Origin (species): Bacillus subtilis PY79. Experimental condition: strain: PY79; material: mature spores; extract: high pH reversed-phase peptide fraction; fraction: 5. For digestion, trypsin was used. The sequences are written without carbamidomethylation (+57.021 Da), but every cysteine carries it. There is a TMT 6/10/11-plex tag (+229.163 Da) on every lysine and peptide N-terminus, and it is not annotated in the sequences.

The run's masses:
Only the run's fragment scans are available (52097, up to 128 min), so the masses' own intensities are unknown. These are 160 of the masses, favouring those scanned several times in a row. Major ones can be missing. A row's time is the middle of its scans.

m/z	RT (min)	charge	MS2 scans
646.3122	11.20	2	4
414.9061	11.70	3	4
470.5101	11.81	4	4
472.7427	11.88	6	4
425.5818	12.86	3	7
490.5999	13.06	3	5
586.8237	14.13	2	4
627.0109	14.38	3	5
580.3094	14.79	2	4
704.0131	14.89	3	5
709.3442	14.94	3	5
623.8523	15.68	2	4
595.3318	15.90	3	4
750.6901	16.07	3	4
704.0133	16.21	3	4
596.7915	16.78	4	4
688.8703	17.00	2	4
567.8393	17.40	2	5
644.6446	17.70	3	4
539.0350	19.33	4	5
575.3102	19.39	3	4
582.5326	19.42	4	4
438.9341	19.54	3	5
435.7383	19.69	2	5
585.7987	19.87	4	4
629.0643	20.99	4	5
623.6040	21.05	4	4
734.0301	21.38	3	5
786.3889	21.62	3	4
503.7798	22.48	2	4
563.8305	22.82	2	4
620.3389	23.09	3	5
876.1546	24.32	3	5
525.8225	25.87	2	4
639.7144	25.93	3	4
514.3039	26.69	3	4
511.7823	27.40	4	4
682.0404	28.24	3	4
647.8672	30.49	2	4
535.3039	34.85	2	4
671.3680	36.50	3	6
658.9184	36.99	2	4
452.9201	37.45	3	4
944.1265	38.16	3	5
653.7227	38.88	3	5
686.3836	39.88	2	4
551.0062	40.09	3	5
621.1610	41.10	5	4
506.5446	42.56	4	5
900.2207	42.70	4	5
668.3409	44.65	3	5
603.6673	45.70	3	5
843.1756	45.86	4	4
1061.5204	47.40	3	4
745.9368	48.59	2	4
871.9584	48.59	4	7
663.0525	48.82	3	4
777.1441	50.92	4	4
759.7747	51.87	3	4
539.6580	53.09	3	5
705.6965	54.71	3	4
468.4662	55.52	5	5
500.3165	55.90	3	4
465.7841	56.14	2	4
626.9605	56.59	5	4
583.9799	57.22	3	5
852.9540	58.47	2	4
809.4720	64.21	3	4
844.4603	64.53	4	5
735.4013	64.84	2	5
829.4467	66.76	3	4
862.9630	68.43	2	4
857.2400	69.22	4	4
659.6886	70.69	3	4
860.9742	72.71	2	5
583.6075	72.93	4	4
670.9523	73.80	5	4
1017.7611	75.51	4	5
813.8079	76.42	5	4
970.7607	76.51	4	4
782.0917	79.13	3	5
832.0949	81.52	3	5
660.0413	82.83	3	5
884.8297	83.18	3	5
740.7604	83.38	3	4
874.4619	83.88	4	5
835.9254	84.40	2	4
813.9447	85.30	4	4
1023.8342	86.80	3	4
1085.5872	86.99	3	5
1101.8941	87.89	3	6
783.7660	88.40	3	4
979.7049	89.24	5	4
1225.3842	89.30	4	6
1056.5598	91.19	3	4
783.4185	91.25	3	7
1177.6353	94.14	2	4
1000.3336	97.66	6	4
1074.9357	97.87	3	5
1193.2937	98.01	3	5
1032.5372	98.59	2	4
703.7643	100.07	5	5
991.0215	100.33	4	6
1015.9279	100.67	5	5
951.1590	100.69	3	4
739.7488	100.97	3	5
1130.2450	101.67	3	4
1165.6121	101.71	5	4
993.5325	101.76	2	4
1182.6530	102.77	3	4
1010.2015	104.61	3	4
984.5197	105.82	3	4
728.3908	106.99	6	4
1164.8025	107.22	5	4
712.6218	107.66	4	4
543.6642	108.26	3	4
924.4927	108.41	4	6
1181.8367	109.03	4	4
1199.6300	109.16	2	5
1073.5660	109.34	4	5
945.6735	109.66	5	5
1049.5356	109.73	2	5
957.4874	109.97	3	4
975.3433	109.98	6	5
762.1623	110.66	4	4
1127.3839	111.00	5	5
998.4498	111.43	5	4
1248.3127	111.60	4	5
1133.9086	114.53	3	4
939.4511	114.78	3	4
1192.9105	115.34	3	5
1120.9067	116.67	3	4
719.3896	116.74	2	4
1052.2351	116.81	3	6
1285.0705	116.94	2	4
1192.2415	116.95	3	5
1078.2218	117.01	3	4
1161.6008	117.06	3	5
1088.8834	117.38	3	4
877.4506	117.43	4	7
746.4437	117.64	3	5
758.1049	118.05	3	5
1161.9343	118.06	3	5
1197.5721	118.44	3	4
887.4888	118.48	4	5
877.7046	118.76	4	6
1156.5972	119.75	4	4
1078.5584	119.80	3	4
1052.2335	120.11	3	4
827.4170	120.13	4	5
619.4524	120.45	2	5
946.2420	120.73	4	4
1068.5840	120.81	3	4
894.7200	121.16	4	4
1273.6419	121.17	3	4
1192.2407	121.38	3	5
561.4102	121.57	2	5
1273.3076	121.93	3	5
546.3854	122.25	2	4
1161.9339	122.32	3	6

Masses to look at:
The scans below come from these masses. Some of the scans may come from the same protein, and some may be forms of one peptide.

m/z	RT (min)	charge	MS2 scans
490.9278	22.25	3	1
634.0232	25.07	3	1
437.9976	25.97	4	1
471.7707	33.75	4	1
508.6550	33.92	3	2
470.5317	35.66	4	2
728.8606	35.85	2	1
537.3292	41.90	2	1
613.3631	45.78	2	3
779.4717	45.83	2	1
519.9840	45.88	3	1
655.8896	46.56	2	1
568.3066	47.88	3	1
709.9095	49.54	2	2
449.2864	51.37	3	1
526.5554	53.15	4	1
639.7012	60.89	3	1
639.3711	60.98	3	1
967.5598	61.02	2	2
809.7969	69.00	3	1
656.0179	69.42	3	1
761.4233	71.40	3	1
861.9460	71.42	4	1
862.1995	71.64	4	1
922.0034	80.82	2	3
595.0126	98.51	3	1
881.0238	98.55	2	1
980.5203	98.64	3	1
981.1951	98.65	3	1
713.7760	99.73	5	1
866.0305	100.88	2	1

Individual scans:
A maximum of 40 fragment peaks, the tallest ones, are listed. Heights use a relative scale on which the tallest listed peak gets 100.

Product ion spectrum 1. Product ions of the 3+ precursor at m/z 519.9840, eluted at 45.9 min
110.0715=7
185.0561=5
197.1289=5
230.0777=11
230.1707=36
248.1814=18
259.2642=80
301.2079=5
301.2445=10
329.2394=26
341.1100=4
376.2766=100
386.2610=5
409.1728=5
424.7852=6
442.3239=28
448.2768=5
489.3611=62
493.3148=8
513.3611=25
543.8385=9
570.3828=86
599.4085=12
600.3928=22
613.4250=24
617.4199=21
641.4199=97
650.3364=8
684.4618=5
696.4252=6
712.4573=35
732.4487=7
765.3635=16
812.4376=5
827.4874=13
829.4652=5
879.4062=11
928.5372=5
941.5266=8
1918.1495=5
Labelled peaks:
* 230.0777 = internal NN[+0.9840]
* 230.1707 = cleaved tag
* 301.2445 = a1
* 329.2394 = b1
* 376.2766 = y1
* 442.3239 = b2
* 489.3611 = y2
* 513.3611 = b3
* 570.3828 = b4
* 599.4085 = y3-H2O
* 600.3928 = y3-NH3
* 613.4250 = a5
* 617.4199 = y3
* 641.4199 = b5
* 684.4618 = a6
* 712.4573 = b6
* 732.4487 = y4
* 829.4652 = y5-NH3
* 941.5266 = b8
Match: VIAGAANN[+0.9840]QLK
Conf.: 0.85
Other possibilities: VIAGAAN[+0.9840]NQLK, probability 0.15
The peaks do not settle the modification site.
From: Leucine dehydrogenase (yqiT, P54531)

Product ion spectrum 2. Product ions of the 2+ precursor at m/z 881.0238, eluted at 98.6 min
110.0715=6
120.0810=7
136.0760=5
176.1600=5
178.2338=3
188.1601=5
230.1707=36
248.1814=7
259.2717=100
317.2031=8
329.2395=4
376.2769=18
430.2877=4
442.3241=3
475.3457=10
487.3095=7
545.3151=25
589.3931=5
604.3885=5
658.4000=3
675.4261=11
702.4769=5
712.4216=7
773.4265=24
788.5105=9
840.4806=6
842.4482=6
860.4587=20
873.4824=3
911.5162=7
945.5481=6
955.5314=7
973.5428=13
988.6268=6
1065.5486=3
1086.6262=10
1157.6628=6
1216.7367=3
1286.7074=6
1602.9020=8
Labelled peaks:
* 230.1707 = cleaved tag
* 317.2031 = b1
* 376.2769 = y1
* 430.2877 = b2
* 475.3457 = y2
* 545.3151 = b3
* 604.3885 = y3
* 658.4000 = b4
* 675.4261 = y4
* 773.4265 = b5
* 788.5105 = y5
* 842.4482 = b6-H2O
* 860.4587 = b6
* 945.5481 = a7
* 955.5314 = b7-H2O
* 973.5428 = b7
* 988.6268 = y7
* 1086.6262 = b8
* 1157.6628 = b9
* 1216.7367 = y9
* 1286.7074 = b10
Match: SLDLDSIIAEVK
Conf.: 0.99
Other possibilities: none found
From: Keratin, type II cytoskeletal 1 (KRT1, P04264, Homo sapiens) (or a close relative), a common contaminant

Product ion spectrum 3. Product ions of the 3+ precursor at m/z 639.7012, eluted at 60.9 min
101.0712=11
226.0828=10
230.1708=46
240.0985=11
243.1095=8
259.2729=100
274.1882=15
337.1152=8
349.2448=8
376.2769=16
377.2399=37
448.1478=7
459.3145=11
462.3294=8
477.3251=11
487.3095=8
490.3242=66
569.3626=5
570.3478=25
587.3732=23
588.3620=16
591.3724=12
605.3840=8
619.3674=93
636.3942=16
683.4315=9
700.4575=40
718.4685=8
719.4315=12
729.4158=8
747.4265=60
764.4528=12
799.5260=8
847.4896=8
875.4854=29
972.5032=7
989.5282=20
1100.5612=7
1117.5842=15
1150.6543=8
Labelled peaks:
* 101.0712 = imm(Q)
* 226.0828 = internal NQ[-17.0265]
* 230.1708 = cleaved tag
* 243.1095 = internal QN
* 349.2448 = a1
* 376.2769 = y1
* 377.2399 = b1
* 459.3145 = y2-H2O
* 462.3294 = a2
* 477.3251 = y2
* 490.3242 = b2
* 587.3732 = y3-H2O
* 588.3620 = y3-NH3
* 591.3724 = a3
* 605.3840 = y3
* 619.3674 = b3
* 700.4575 = y4-H2O
* 718.4685 = y4
* 719.4315 = a4
* 729.4158 = b4-H2O
* 747.4265 = b4
* 799.5260 = y5-H2O
* 847.4896 = a5
* 875.4854 = b5
* 972.5032 = b6-NH3
* 989.5282 = b6
* 1100.5612 = b7
Match: FLEQQNQ[-17.0265]VLQTK
Conf.: 0.60
Other possibilities: FLEQQN[-17.0265]QVLQTK, probability 0.10
The peaks do not settle the modification site.
From: Keratin, type II cytoskeletal 1 (KRT1, P04264, Homo sapiens) (or a close relative), a common contaminant, if the peptide is right

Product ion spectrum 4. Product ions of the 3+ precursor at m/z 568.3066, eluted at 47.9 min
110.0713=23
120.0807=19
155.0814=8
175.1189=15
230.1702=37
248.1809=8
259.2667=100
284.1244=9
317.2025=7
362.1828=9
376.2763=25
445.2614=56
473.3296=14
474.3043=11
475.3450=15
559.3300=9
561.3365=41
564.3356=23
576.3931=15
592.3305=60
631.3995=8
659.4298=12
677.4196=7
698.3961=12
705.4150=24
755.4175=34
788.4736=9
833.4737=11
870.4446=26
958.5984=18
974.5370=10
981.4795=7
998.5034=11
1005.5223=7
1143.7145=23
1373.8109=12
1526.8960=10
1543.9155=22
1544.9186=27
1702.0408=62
Labelled peaks:
* 110.0713 = imm(H)
* 120.0807 = imm(F)
* 175.1189 = y1
* 230.1702 = cleaved tag
* 317.2025 = b1
* 445.2614 = b2
* 474.3043 = y4
* 561.3365 = y5
* 564.3356 = a3
* 592.3305 = b3
* 677.4196 = a4
* 698.3961 = y6
* 705.4150 = b4
* 755.4175 = y7
* 833.4737 = b5
* 870.4446 = y8
* 981.4795 = y9-NH3
* 998.5034 = y9
* 1005.5223 = b7
Match: SQFLQN[+0.9840]GHSVLSR
Conf.: 0.99
Other possibilities: none found
From: Leucine dehydrogenase (yqiT, P54531)

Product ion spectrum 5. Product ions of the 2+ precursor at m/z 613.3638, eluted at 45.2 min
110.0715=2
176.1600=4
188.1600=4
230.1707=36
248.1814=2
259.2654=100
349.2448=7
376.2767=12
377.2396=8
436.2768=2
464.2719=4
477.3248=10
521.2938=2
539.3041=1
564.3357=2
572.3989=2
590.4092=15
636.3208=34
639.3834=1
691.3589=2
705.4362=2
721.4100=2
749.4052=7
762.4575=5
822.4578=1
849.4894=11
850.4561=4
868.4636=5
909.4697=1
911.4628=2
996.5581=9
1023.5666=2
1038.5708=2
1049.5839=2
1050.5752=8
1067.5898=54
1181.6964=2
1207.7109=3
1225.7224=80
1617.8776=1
Labelled peaks:
* 230.1707 = cleaved tag
* 349.2448 = a1
* 376.2767 = y1
* 377.2396 = b1
* 436.2768 = a2
* 464.2719 = b2
* 477.3248 = y2
* 521.2938 = b3
* 572.3989 = y3-H2O
* 590.4092 = y3
* 636.3208 = b4
* 705.4362 = y4
* 721.4100 = a5
* 749.4052 = b5
* 762.4575 = y5
* 822.4578 = a6
* 849.4894 = y6
* 850.4561 = b6
* 1225.7224 = precursor
Match: FSGDITK
Conf.: 0.99
Other possibilities: none found
From: Inosine-5'-monophosphate dehydrogenase (guaB, P21879)

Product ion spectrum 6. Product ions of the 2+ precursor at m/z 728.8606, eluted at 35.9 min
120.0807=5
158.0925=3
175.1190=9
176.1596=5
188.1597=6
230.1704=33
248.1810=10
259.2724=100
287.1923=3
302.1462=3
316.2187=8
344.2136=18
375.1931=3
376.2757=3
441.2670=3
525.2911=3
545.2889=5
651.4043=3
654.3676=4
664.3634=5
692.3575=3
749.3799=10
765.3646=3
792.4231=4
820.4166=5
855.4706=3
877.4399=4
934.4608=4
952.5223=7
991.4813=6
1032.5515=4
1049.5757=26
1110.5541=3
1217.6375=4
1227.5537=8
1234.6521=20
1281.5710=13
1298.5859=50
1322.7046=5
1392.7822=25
Labelled peaks:
* 120.0807 = imm(F)
* 158.0925 = y1-NH3
* 175.1190 = y1
* 230.1704 = cleaved tag
* 287.1923 = b1
* 302.1462 = y3-NH3
* 316.2187 = a2
* 344.2136 = b2
* 545.2889 = b5
* 664.3634 = a6
* 692.3575 = b6
* 749.3799 = b7
* 765.3646 = y9
* 792.4231 = a8
* 820.4166 = b8
* 877.4399 = b9
* 934.4608 = b10
* 991.4813 = b11
Match: GGGGSFGAGGGFGSR
Conf.: 0.99
Other possibilities: none found
From: Keratin, type II cytoskeletal 1 (KRT1, P04264, Homo sapiens) (or a close relative), a common contaminant

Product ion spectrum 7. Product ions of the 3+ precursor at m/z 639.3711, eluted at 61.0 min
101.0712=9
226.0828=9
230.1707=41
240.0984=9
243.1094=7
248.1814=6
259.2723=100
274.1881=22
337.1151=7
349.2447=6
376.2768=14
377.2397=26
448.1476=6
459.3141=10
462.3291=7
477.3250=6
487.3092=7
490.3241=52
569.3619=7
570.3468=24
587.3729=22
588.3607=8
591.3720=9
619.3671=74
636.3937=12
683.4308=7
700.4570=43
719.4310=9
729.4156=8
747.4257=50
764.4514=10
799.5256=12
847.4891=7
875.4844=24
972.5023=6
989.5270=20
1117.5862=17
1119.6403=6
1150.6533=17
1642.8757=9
Labelled peaks:
* 101.0712 = imm(Q)
* 230.1707 = cleaved tag
* 243.1094 = internal QN
* 349.2447 = a1
* 376.2768 = y1
* 377.2397 = b1
* 459.3141 = y2
* 462.3291 = a2
* 490.3241 = b2
* 569.3619 = y3-H2O
* 570.3468 = y3-NH3
* 587.3729 = y3
* 591.3720 = a3
* 619.3671 = b3
* 683.4308 = y4-NH3
* 700.4570 = y4
* 719.4310 = a4
* 729.4156 = b4-H2O
* 747.4257 = b4
* 799.5256 = y5
* 847.4891 = a5
* 875.4844 = b5
* 972.5023 = b6-NH3
* 989.5270 = b6
* 1117.5862 = b7
Match: FLEQQNQVLQT[-18.0106]K
Conf.: 0.70
Other possibilities: none found
From: Keratin, type II cytoskeletal 1 (KRT1, P04264, Homo sapiens) (or a close relative), a common contaminant, if the peptide is right

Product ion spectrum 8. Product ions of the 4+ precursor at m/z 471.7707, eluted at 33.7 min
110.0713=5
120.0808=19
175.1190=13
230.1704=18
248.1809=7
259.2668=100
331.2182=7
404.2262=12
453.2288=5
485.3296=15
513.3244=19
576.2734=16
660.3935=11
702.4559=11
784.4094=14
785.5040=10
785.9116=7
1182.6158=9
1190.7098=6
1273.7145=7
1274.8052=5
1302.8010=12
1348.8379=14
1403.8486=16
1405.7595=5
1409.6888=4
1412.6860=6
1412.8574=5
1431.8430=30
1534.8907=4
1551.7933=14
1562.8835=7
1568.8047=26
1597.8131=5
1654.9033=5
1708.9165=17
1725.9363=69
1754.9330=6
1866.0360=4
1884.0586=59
Labelled peaks:
* 120.0808 = imm(F)
* 175.1190 = y1
* 230.1704 = cleaved tag
* 453.2288 = y3
* 702.4559 = b2
* 1182.6158 = y7
* 1274.8052 = a5
* 1302.8010 = b5
* 1403.8486 = a6
* 1431.8430 = b6
* 1534.8907 = a7
* 1562.8835 = b7
* 1884.0586 = precursor
Match: KDKNEEMFR
Conf.: 0.99
Other possibilities: none found
From: Leucine dehydrogenase (yqiT, P54531)

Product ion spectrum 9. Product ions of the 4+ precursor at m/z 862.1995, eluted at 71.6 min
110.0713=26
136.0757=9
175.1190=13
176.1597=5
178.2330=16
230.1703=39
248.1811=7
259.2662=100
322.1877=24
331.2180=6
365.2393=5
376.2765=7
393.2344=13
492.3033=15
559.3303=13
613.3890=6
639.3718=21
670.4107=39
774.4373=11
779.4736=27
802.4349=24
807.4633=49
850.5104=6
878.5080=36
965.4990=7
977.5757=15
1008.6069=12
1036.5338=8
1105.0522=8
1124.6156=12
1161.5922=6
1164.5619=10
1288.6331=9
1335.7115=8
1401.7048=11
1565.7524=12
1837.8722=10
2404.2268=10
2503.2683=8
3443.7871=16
Labelled peaks:
* 110.0713 = imm(H)
* 136.0757 = imm(Y)
* 175.1190 = y1
* 230.1703 = cleaved tag
* 331.2180 = y2
* 613.3890 = b5
* 670.4107 = b6
* 779.4736 = a7
* 807.4633 = b7
* 850.5104 = a8
* 878.5080 = b8
* 977.5757 = b9
* 1124.6156 = b10
* 1288.6331 = y11-NH3
* 1837.8722 = y17
* 2404.2268 = y23-CH4SO
Match: ALAAGGHAVM[+15.9949]LGSLLAGTSESPGETEIYQGRR with an M+1 precursor
Conf.: 0.90
Other possibilities: none found
From: Inosine-5'-monophosphate dehydrogenase (guaB, P21879)

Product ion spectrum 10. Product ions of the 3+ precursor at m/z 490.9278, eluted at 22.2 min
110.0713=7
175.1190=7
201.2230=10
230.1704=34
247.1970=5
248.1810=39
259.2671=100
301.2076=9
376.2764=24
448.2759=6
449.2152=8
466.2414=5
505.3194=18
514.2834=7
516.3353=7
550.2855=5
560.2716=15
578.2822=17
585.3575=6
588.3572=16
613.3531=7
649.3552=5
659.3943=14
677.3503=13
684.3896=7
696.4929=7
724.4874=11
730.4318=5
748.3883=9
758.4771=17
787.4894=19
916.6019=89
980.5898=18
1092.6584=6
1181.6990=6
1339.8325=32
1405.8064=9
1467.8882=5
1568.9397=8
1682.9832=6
Labelled peaks:
* 230.1704 = cleaved tag
* 376.2764 = y1
* 505.3194 = y2
* 514.2834 = b4-CH4SO
* 550.2855 = a4
* 560.2716 = b4-H2O
* 578.2822 = b4
* 588.3572 = y3-CH4SO
* 613.3531 = b5-CH4SO
* 649.3552 = a5
* 659.3943 = y4-CH4SO
* 677.3503 = b5
* 684.3896 = b6-CH4SO
* 730.4318 = y5-CH4SO
* 748.3883 = b6
Match: GM[+15.9949]GSVAAM[+15.9949]EK
Conf.: 0.99
Other possibilities: none found
From: Inosine-5'-monophosphate dehydrogenase (guaB, P21879)

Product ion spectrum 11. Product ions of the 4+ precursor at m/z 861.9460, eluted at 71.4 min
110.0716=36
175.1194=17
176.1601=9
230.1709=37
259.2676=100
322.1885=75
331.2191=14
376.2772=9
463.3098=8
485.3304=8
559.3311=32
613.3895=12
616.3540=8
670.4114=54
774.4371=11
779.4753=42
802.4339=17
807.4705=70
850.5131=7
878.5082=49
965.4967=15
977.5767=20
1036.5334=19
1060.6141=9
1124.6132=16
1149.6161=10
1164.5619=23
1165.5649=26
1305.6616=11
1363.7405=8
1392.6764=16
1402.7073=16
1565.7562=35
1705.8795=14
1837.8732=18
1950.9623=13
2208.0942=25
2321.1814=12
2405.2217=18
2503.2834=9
Labelled peaks:
* 110.0716 = imm(H)
* 175.1194 = y1
* 230.1709 = cleaved tag
* 331.2191 = y2
* 485.3304 = b3
* 613.3895 = b5
* 670.4114 = b6
* 779.4753 = a7
* 807.4705 = b7
* 850.5131 = a8
* 878.5082 = b8
* 977.5767 = b9
* 1060.6141 = b10-CH4SO
* 1124.6132 = b10
* 1305.6616 = y11
* 1363.7405 = b13-H2O
* 1837.8732 = y17
* 1950.9623 = y18
* 2208.0942 = y21
* 2321.1814 = y22
* 2405.2217 = b24-H2O
* 2503.2834 = y24-CH4SO
Match: ALAAGGHAVM[+15.9949]LGSLLAGTSESPGETEIYQGRR
Conf.: 0.90
Other possibilities: none found
From: Inosine-5'-monophosphate dehydrogenase (guaB, P21879)
Probable co-eluting peptide: TLDGWYALHDFR, 2+, precursor 861.95. Ions: y2 322.1885, b3 559.3311, b4 616.3540, b5 802.4339, b6 965.4967, b7 1036.5334, b8 1149.6161, y9 1164.5619, y11 1392.6764

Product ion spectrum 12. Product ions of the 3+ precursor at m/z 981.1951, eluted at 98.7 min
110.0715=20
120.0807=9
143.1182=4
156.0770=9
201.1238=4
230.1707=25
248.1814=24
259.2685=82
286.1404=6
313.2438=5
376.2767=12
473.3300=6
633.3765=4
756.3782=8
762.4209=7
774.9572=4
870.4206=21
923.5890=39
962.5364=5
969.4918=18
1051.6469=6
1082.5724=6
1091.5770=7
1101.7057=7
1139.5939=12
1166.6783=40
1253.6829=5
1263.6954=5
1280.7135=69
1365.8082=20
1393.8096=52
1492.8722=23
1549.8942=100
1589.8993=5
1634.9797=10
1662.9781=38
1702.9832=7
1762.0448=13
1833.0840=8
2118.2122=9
Labelled peaks:
* 110.0715 = imm(H)
* 120.0807 = imm(F)
* 230.1707 = cleaved tag
* 376.2767 = y1
* 633.3765 = y3
* 756.3782 = b4
* 762.4209 = y4
* 870.4206 = b5
* 962.5364 = y6
* 969.4918 = b6
* 1082.5724 = b7
* 1091.5770 = y7
* 1139.5939 = b8
Match: SFYENVLGLAFLHQETVEEQK with an M+2 precursor
Conf.: 0.98
Other possibilities: none found
From: Uncharacterized protein YqjC (yqjC, P54540)

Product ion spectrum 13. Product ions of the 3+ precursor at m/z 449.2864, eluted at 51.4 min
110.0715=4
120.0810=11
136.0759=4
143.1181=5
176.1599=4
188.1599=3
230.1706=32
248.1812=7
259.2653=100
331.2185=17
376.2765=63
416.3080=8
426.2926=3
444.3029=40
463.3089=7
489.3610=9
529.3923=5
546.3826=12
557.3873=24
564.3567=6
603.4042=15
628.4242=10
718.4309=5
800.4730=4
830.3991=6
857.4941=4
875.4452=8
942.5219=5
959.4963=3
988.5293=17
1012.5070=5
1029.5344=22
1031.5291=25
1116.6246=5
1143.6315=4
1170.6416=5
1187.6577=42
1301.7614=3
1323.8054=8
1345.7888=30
Labelled peaks:
* 230.1706 = cleaved tag
* 331.2185 = b1
* 376.2765 = y1
* 416.3080 = a2
* 426.2926 = b2-H2O
* 444.3029 = b2
* 489.3610 = y2
* 529.3923 = a3
* 546.3826 = y3
* 557.3873 = b3
* 603.4042 = y4
* 628.4242 = b4
* 718.4309 = y5
* 800.4730 = b6
* 857.4941 = b7
Match: TIIADGGIK
Conf.: 0.99
Other possibilities: none found
From: Inosine-5'-monophosphate dehydrogenase (guaB, P21879)

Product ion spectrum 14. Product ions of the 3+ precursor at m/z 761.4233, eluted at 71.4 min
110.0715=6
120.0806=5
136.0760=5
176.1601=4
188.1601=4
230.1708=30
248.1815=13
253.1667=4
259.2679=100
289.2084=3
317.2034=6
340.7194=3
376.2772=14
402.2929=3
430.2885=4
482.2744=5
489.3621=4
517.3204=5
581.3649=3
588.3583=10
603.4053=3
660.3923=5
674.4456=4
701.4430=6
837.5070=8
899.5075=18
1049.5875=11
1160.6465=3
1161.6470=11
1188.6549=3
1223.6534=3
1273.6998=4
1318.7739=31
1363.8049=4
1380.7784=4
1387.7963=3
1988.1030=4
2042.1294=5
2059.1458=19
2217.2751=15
Labelled peaks:
* 136.0760 = imm(Y)
* 230.1708 = cleaved tag
* 289.2084 = a1
* 317.2034 = b1
* 376.2772 = y1
* 402.2929 = a2
* 430.2885 = b2
* 482.2744 = internal DIRP
* 489.3621 = y2
* 517.3204 = b3
* 588.3583 = b4
* 603.4053 = y3
* 674.4456 = y4
* 701.4430 = b5
* 837.5070 = y5
* 899.5075 = b7-CH4SO
* 1049.5875 = y7
* 1188.6549 = y8-NH3
* 1318.7739 = y9
* 1380.7784 = b11-CH4SO
Match: SISALM[+15.9949]DIRPDYANLK with an M+1 precursor
Conf.: 0.99
Other possibilities: none found
From: Cadmium, zinc and cobalt-transporting ATPase (cadA, O32219)

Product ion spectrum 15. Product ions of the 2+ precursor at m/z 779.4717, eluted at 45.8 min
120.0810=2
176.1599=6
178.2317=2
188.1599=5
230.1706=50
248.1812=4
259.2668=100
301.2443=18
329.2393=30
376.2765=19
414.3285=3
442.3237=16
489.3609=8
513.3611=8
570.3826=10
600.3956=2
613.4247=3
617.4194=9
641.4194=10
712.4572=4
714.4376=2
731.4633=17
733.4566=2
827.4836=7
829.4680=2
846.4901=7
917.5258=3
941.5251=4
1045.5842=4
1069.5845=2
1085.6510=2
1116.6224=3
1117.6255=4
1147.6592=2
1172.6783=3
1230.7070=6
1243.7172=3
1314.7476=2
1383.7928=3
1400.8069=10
Same neutral mass as scan 1, in a different charge state and at about the same time. A modification may sit on another residue here, which would move the fragments between the two sites. The peaks in common include scan 1's b3, b4, b5, b6, b8, y1, y2 and y3.
Labelled peaks:
* 230.1706 = cleaved tag
* 301.2443 = a1
* 329.2393 = b1
* 376.2765 = y1
* 414.3285 = a2
* 442.3237 = b2
* 489.3609 = y2
* 513.3611 = b3
* 570.3826 = b4
* 600.3956 = y3-NH3
* 613.4247 = a5
* 617.4194 = y3
* 641.4194 = b5
* 712.4572 = b6
* 714.4376 = y4-NH3
* 731.4633 = y4
* 827.4836 = b7
* 829.4680 = y5-NH3
* 846.4901 = y5
* 917.5258 = y6
* 941.5251 = b8
* 1045.5842 = y8
* 1069.5845 = b9
* 1116.6224 = y9
* 1117.6255 = y9 isotope
Match: VIAGAAN[+0.9840]NQLK
Conf.: 0.99
Other possibilities: none found
From: Leucine dehydrogenase (yqiT, P54531)

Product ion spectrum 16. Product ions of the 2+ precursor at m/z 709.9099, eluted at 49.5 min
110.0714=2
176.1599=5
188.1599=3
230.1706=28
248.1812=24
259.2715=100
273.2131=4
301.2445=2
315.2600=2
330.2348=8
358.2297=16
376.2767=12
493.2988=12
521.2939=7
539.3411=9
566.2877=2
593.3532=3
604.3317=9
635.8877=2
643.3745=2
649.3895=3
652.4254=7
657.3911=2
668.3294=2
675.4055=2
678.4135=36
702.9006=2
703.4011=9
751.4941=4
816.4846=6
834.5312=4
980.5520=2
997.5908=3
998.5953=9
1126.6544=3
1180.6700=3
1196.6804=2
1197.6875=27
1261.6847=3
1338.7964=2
Labelled peaks:
* 230.1706 = cleaved tag
* 330.2348 = a1
* 358.2297 = b1
* 376.2767 = y1
* 493.2988 = a2
* 521.2939 = b2
* 539.3411 = y2
* 604.3317 = b3-CH4SO
* 652.4254 = y3
* 668.3294 = b3
* 703.4011 = b4-CH4SO
* 751.4941 = y4
* 816.4846 = b5-CH4SO
* 834.5312 = y5-CH4SO
* 997.5908 = y6-CH4SO
Match: QYM[+15.9949]VLYK
Conf.: 0.99
Other possibilities: none found
From: Uncharacterized protein YnfE (ynfE, Q45069)

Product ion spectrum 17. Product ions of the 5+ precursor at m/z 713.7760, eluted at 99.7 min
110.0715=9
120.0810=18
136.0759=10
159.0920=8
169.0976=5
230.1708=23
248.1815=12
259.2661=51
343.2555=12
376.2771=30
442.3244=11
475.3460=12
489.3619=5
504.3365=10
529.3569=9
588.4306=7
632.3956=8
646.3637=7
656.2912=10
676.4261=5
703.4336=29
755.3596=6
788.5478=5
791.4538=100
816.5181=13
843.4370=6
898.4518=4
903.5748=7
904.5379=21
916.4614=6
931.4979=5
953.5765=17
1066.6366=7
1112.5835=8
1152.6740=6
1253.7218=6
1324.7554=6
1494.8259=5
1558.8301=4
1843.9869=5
Labelled peaks: no ion series assigned
Match: no confident match

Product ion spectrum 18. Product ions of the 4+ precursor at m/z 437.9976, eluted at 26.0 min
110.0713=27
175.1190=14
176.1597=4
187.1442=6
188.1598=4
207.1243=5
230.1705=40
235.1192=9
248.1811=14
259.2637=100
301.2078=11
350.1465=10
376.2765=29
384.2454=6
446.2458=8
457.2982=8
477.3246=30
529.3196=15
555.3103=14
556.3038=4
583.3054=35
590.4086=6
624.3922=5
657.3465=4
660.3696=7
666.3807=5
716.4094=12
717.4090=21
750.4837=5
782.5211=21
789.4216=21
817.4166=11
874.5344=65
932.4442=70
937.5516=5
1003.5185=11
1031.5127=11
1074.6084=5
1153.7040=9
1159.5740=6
Labelled peaks:
* 110.0713 = imm(H)
* 230.1705 = cleaved tag
* 350.1465 = internal PHD
* 376.2765 = y1
* 446.2458 = b2
* 477.3246 = y2
* 555.3103 = a3
* 583.3054 = b3
* 590.4086 = y3
* 789.4216 = a5
* 817.4166 = b5
* 932.4442 = b6
* 1003.5185 = a7
* 1031.5127 = b7
* 1159.5740 = b8
Match: ESHPHDVQITK
Conf.: 0.99
Other possibilities: none found
From: Inosine-5'-monophosphate dehydrogenase (guaB, P21879)

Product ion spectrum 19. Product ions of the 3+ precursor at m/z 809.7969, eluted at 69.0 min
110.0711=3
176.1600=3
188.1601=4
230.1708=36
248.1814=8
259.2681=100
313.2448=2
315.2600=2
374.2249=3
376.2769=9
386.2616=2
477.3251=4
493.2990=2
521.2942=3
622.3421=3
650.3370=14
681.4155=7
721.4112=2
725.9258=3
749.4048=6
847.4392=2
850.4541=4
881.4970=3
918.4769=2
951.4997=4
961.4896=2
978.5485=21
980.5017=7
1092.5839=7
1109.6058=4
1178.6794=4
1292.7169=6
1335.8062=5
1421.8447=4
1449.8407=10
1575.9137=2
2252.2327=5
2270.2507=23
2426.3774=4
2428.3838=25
Labelled peaks:
* 230.1708 = cleaved tag
* 374.2249 = b2
* 376.2769 = y1
* 477.3251 = y2
* 493.2990 = a3
* 521.2942 = b3
* 622.3421 = a4
* 650.3370 = b4
* 681.4155 = y4
* 721.4112 = a5
* 749.4048 = b5
* 850.4541 = b6
* 881.4970 = y6
* 961.4896 = b7-H2O
* 978.5485 = y7
* 1092.5839 = b8
* 1335.8062 = y8
* 1421.8447 = a9
* 1449.8407 = b9
Match: GSFEVTEIKPAEGFTK
Conf.: 0.99
Other possibilities: none found
From: Cadmium, zinc and cobalt-transporting ATPase (cadA, O32219)

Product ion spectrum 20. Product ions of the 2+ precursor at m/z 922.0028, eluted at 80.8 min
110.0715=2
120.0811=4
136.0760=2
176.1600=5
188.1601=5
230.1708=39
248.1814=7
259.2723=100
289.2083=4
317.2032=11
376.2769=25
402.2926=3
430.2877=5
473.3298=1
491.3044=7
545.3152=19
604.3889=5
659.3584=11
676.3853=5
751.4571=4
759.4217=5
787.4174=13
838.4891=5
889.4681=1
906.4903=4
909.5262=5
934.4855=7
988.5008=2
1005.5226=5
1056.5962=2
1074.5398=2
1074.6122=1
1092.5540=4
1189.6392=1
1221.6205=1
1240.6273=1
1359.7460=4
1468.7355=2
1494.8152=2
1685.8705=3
Labelled peaks:
* 120.0811 = imm(F)
* 230.1708 = cleaved tag
* 289.2083 = a1
* 317.2032 = b1
* 376.2769 = y1
* 402.2926 = a2
* 430.2877 = b2
* 491.3044 = y2
* 545.3152 = b3
* 604.3889 = y3
* 659.3584 = b4
* 751.4571 = y4
* 759.4217 = a5
* 787.4174 = b5
* 838.4891 = y5
* 906.4903 = a6
* 909.5262 = y6
* 934.4855 = b6
* 988.5008 = b7-NH3
* 1005.5226 = b7
* 1056.5962 = y7
* 1074.5398 = b8-H2O
* 1092.5540 = b8
* 1221.6205 = b9-H2O
Match: SLN[+0.9840]NQFASFIDK
Conf.: 0.99
Other possibilities: none found
From: Keratin, type II cytoskeletal 1 (KRT1, P04264, Homo sapiens) (or a close relative), a common contaminant

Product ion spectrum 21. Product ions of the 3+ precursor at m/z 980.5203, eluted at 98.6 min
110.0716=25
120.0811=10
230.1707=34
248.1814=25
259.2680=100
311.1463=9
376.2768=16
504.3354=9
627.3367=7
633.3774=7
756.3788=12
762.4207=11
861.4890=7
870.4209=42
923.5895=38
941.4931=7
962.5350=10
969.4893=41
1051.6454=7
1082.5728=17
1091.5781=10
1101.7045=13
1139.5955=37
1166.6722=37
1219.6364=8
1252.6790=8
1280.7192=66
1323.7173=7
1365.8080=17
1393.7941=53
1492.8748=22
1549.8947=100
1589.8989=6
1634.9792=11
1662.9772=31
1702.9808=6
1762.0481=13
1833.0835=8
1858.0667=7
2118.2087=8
Labelled peaks:
* 110.0716 = imm(H)
* 120.0811 = imm(F)
* 230.1707 = cleaved tag
* 376.2768 = y1
* 504.3354 = y2
* 627.3367 = b3
* 633.3774 = y3
* 756.3788 = b4
* 762.4207 = y4
* 861.4890 = y5
* 870.4209 = b5
* 941.4931 = a6
* 962.5350 = y6
* 969.4893 = b6
* 1082.5728 = b7
* 1091.5781 = y7
* 1139.5955 = b8
* 1219.6364 = y8
* 1252.6790 = b9
* 1323.7173 = b10
Match: SFYENVLGLAFLHQETVEEQK
Conf.: 0.99
Other possibilities: none found
From: Uncharacterized protein YqjC (yqjC, P54540)

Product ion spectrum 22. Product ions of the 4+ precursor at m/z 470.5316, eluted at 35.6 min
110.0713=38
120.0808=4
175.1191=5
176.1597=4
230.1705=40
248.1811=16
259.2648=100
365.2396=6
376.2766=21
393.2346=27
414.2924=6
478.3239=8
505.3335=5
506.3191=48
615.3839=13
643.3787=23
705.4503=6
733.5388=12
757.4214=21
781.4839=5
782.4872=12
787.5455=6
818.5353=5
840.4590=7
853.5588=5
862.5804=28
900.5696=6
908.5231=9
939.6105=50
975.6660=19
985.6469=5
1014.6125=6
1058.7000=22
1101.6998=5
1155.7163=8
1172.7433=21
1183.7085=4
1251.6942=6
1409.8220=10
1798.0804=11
Labelled peaks:
* 110.0713 = imm(H)
* 230.1705 = cleaved tag
* 365.2396 = a1
* 376.2766 = y1
* 393.2346 = b1
* 478.3239 = a2
* 506.3191 = b2
* 615.3839 = a3
* 643.3787 = b3
* 733.5388 = y2
* 757.4214 = b4
* 840.4590 = b5-CH4SO
* 862.5804 = y3
* 975.6660 = y4
* 1058.7000 = y5-CH4SO
* 1172.7433 = y6-CH4SO
Match: YLHNM[+15.9949]IEKK
Conf.: 0.99
Other possibilities: none found
From: Uncharacterized oxidoreductase YvaG (yvaG, O32229)

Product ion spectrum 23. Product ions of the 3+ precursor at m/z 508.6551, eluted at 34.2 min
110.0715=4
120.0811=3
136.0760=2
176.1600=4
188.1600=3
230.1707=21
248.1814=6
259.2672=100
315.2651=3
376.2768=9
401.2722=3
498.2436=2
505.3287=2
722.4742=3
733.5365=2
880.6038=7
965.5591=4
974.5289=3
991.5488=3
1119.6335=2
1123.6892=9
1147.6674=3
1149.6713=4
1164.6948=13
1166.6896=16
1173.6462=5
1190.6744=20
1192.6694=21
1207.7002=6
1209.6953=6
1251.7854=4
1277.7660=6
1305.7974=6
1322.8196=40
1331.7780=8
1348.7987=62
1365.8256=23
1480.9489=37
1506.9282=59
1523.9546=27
Labelled peaks:
* 120.0811 = imm(F)
* 230.1707 = cleaved tag
* 376.2768 = y1
* 505.3287 = y4++
* 733.5365 = y2
* 880.6038 = y3
Match: EVGEFKK
Conf.: 0.50
Other possibilities: none found
From: Uncharacterized protein (P5633_11700, A0AAX3RF47), if the peptide is right

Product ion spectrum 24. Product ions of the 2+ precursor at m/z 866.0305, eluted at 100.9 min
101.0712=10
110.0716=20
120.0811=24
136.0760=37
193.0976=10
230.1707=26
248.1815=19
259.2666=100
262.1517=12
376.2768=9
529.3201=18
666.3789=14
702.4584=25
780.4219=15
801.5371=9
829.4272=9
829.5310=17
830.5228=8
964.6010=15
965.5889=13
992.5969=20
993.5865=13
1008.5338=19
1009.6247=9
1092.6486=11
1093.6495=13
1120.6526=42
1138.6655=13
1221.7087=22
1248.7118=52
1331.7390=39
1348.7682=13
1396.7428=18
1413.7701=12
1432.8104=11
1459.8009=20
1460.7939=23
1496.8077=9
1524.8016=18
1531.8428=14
Labelled peaks: no ion series assigned
Match: unknown

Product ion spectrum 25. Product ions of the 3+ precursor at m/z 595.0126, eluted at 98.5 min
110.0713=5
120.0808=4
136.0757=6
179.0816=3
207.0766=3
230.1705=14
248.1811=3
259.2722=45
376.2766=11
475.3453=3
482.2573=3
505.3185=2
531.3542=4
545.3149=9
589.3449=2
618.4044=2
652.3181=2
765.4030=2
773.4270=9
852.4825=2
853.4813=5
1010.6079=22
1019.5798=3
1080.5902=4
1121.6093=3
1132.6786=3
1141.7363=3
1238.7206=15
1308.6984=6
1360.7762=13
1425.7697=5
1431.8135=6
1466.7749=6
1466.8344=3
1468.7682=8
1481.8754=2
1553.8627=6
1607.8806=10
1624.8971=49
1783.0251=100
Labelled peaks: no ion series assigned
Match: no peptide assigned

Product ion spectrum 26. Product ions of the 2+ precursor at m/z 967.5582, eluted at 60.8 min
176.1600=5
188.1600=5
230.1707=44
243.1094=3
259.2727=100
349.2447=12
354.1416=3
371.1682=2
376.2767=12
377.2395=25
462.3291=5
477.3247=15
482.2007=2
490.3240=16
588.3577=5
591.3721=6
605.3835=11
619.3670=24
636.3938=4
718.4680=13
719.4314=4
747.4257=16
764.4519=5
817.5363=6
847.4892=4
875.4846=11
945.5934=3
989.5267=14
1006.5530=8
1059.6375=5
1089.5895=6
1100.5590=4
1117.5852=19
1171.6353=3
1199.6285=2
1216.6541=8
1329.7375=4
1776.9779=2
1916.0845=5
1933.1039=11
Labelled peaks:
* 230.1707 = cleaved tag
* 243.1094 = internal QN
* 349.2447 = a1
* 371.1682 = internal QQN
* 376.2767 = y1
* 377.2395 = b1
* 462.3291 = a2
* 477.3247 = y2
* 490.3240 = b2
* 588.3577 = y3-NH3
* 591.3721 = a3
* 605.3835 = y3
* 619.3670 = b3
* 718.4680 = y4
* 719.4314 = a4
* 747.4257 = b4
* 817.5363 = y5
* 847.4892 = a5
* 875.4846 = b5
* 945.5934 = y6
* 989.5267 = b6
* 1059.6375 = y7
* 1089.5895 = a7
* 1100.5590 = b7-NH3
* 1117.5852 = b7
* 1199.6285 = b8-NH3
* 1216.6541 = b8
* 1329.7375 = b9
Match: FLEQQNQVLQTK
Conf.: 0.99
Other possibilities: none found
From: Keratin, type II cytoskeletal 1 (KRT1, P04264, Homo sapiens) (or a close relative), a common contaminant

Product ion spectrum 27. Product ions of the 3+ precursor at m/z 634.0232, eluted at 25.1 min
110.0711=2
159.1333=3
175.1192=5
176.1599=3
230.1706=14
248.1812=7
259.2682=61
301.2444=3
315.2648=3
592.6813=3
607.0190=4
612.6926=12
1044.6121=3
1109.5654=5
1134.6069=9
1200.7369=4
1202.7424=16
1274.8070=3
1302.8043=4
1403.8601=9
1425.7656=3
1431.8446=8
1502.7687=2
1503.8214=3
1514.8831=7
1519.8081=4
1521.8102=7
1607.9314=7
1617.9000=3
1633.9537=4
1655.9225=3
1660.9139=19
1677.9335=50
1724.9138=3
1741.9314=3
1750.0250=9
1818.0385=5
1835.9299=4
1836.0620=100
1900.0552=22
Relative to scan 8, the neutral mass is about 15.99 Da heavier. Shared peaks include that scan's b5, b6 and y1.
Labelled peaks:
* 175.1192 = y1
* 230.1706 = cleaved tag
* 612.6926 = precursor-CH4SO+++
* 1134.6069 = y7-CH4SO
* 1274.8070 = a5
* 1302.8043 = b5
* 1431.8446 = b6
* 1514.8831 = b7-CH4SO
* 1900.0552 = precursor
Match: KDKNEEM[+15.9949]FR
Conf.: 0.90
Other possibilities: none found
From: Leucine dehydrogenase (yqiT, P54531)

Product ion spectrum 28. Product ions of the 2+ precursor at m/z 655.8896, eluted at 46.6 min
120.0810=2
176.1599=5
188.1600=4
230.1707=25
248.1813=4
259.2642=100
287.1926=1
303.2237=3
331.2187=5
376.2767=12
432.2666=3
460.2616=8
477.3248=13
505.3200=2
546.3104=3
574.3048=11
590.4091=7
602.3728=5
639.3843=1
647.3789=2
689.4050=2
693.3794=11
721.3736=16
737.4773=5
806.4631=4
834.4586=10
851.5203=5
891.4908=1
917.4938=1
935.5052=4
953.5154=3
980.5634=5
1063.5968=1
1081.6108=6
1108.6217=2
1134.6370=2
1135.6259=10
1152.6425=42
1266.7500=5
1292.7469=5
Labelled peaks:
* 120.0810 = imm(F)
* 230.1707 = cleaved tag
* 303.2237 = a1
* 331.2187 = b1
* 376.2767 = y1
* 432.2666 = a2
* 460.2616 = b2
* 477.3248 = y2
* 546.3104 = a3
* 574.3048 = b3
* 590.4091 = y3
* 647.3789 = precursor-NH3++
* 693.3794 = a4
* 721.3736 = b4
* 737.4773 = y4
* 806.4631 = a5
* 834.4586 = b5
* 851.5203 = y5
* 917.4938 = b6-H2O
* 935.5052 = b6
* 980.5634 = y6
Match: TENFITK
Conf.: 0.99
Other possibilities: none found
From: Cadmium, zinc and cobalt-transporting ATPase (cadA, O32219)

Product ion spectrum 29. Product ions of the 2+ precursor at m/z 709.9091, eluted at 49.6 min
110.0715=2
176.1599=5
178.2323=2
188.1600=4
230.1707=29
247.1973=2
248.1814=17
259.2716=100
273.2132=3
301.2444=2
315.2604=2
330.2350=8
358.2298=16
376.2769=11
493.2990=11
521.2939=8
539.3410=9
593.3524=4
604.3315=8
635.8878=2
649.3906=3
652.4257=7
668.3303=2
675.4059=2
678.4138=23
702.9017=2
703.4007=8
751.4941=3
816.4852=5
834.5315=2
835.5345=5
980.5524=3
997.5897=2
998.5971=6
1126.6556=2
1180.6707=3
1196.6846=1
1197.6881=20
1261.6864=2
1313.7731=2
Same precursor as scan 16 and at about the same time. Recurring here: scan 16's b1, b2, b3, y1, y2, y3 and y4.
Labelled peaks:
* 230.1707 = cleaved tag
* 330.2350 = a1
* 358.2298 = b1
* 376.2769 = y1
* 493.2990 = a2
* 521.2939 = b2
* 539.3410 = y2
* 604.3315 = b3-CH4SO
* 652.4257 = y3
* 668.3303 = b3
* 703.4007 = b4-CH4SO
* 751.4941 = y4
* 816.4852 = b5-CH4SO
* 834.5315 = y5-CH4SO
* 997.5897 = y6-CH4SO
Match: QYM[+15.9949]VLYK
Conf.: 0.99
Other possibilities: none found
From: Uncharacterized protein YnfE (ynfE, Q45069)

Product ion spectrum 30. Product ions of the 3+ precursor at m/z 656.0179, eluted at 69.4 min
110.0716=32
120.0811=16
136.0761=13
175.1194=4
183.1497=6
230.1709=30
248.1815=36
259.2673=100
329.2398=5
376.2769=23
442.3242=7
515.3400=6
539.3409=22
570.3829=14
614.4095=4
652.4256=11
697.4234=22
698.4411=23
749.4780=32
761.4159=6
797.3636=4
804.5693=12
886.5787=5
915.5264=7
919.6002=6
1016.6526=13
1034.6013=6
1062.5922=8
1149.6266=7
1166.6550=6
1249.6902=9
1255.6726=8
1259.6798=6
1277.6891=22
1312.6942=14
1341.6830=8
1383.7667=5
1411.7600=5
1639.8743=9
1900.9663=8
Labelled peaks:
* 136.0761 = imm(Y)
* 175.1194 = y1
* 230.1709 = cleaved tag
* 515.3400 = b3
* 614.4095 = b4
* 797.3636 = y6
Match: TIAVQGVGNVAYN[+0.9840]LCR with an M+1 precursor
Conf.: 0.30
Other possibilities: none found
From: Leucine dehydrogenase (yqiT, P54531), if the peptide is right

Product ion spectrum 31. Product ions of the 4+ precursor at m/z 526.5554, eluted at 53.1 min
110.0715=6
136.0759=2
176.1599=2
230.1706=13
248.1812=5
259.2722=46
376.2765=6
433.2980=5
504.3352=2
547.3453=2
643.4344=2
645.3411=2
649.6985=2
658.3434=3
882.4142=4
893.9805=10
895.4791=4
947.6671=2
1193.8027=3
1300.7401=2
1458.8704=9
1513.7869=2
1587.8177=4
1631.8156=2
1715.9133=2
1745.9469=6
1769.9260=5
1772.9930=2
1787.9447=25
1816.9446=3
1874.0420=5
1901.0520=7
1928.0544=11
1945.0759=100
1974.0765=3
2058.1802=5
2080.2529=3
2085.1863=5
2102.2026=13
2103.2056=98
Labelled peaks:
* 230.1706 = cleaved tag
* 376.2765 = y1
* 645.3411 = b4
* 947.6671 = y4
* 1193.8027 = y6
* 1458.8704 = y8
* 1772.9930 = y11
* 2103.2056 = precursor
Match: TNAENEFVTIKK + a sodium ion in place of a proton (+21.982 Da) (site open)
Conf.: 0.40
Other possibilities: none found
From: Keratin, type II cytoskeletal 1 (KRT1, P04264, Homo sapiens) (or a close relative), a common contaminant, if the peptide is right

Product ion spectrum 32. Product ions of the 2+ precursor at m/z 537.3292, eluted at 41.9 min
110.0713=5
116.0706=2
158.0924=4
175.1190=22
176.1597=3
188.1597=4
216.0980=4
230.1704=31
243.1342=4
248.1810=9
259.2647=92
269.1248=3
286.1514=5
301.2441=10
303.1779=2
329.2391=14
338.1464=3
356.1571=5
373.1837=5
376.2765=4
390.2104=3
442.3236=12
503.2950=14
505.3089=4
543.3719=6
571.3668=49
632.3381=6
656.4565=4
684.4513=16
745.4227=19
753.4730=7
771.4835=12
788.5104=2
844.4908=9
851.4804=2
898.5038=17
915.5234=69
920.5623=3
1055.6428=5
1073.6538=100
Labelled peaks:
* 158.0924 = y1-NH3
* 175.1190 = y1
* 230.1704 = cleaved tag
* 286.1514 = y2-NH3
* 301.2441 = a1
* 303.1779 = y2
* 329.2391 = b1
* 373.1837 = y3-NH3
* 390.2104 = y3
* 442.3236 = b2
* 503.2950 = y4
* 543.3719 = a3
* 571.3668 = b3
* 632.3381 = y5
* 656.4565 = a4
* 684.4513 = b4
* 745.4227 = y6
* 753.4730 = b5-H2O
* 771.4835 = b5
* 1073.6538 = precursor
Match: VLEISQR
Conf.: 0.99
Other possibilities: none found
From: Leucine dehydrogenase (yqiT, P54531)

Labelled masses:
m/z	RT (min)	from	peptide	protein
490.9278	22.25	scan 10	GM[+15.9949]GSVAAM[+15.9949]EK	guaB
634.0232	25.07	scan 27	KDKNEEM[+15.9949]FR	yqiT
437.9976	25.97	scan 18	ESHPHDVQITK	guaB
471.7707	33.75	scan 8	KDKNEEMFR	yqiT
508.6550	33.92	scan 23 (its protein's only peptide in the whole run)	EVGEFKK (uncertain)	Uncharacterized protein (A0AAX3RF47), if the peptide is right (rests on one peptide)
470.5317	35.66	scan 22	YLHNM[+15.9949]IEKK	yvaG
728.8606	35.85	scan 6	GGGGSFGAGGGFGSR	KRT1 of Homo sapiens (or a close relative), a contaminant
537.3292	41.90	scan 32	VLEISQR	yqiT
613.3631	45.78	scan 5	FSGDITK	guaB
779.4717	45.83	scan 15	VIAGAAN[+0.9840]NQLK	yqiT
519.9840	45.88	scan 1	VIAGAANN[+0.9840]QLK (site uncertain)	yqiT
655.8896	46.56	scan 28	TENFITK	cadA
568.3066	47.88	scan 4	SQFLQN[+0.9840]GHSVLSR	yqiT
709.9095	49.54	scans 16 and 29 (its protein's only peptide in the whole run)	QYM[+15.9949]VLYK	ynfE (rests on one peptide)
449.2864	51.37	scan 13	TIIADGGIK	guaB
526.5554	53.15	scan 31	TNAENEFVTIKK and a sodium ion in place of a proton (+21.982 Da), position not fixed by the fragments (only a guess)	KRT1 of Homo sapiens (or a close relative), a contaminant, if the peptide is right
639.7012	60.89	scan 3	FLEQQNQ[-17.0265]VLQTK (uncertain)	KRT1 of Homo sapiens (or a close relative), a contaminant, if the peptide is right
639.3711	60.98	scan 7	FLEQQNQVLQT[-18.0106]K (uncertain)	KRT1 of Homo sapiens (or a close relative), a contaminant, if the peptide is right
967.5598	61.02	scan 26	FLEQQNQVLQTK	KRT1 of Homo sapiens (or a close relative), a contaminant
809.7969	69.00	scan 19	GSFEVTEIKPAEGFTK	cadA
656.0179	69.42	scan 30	TIAVQGVGNVAYN[+0.9840]LCR with an M+1 precursor (only a guess)	yqiT, if the peptide is right
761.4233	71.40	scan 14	SISALM[+15.9949]DIRPDYANLK with an M+1 precursor	cadA
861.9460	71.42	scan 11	ALAAGGHAVM[+15.9949]LGSLLAGTSESPGETEIYQGRR	guaB
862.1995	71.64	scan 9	ALAAGGHAVM[+15.9949]LGSLLAGTSESPGETEIYQGRR with an M+1 precursor	guaB
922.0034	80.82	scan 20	SLN[+0.9840]NQFASFIDK	KRT1 of Homo sapiens (or a close relative), a contaminant
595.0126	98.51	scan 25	unlabelled	-
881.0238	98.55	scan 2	SLDLDSIIAEVK	KRT1 of Homo sapiens (or a close relative), a contaminant
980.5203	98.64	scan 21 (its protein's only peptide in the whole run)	SFYENVLGLAFLHQETVEEQK	yqjC (rests on one peptide)
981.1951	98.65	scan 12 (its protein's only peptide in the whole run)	SFYENVLGLAFLHQETVEEQK with an M+2 precursor	yqjC (rests on one peptide)
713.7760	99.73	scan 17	unlabelled	-
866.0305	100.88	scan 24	unlabelled	-

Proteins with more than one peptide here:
- Scans 1, 4, 8, 15, 27 and 32: 4 peptides of Leucine dehydrogenase (yqiT, P54531). These scans cover residues 89-97, 255-265, 320-326 and 351-363 of its 364 residues. Scan 30 may belong here too.
- Scans 2, 6, 20 and 26: 4 peptides of Keratin, type II cytoskeletal 1 (KRT1, P04264, Homo sapiens), a common contaminant. These scans cover residues 51-65, 186-197, 200-211 and 344-355 of its 644 residues. Scans 3, 7 and 31 may belong here too.
- Scans 5, 9, 10, 11, 13 and 18: 5 peptides of Inosine-5'-monophosphate dehydrogenase (guaB, P21879). These scans cover residues 337-384, 390-399 and 470-480 of its 488 residues.
- Scans 14, 19 and 28: 3 peptides of Cadmium, zinc and cobalt-transporting ATPase (cadA, O32219). These scans cover residues 191-206, 307-313 and 409-424 of its 702 residues.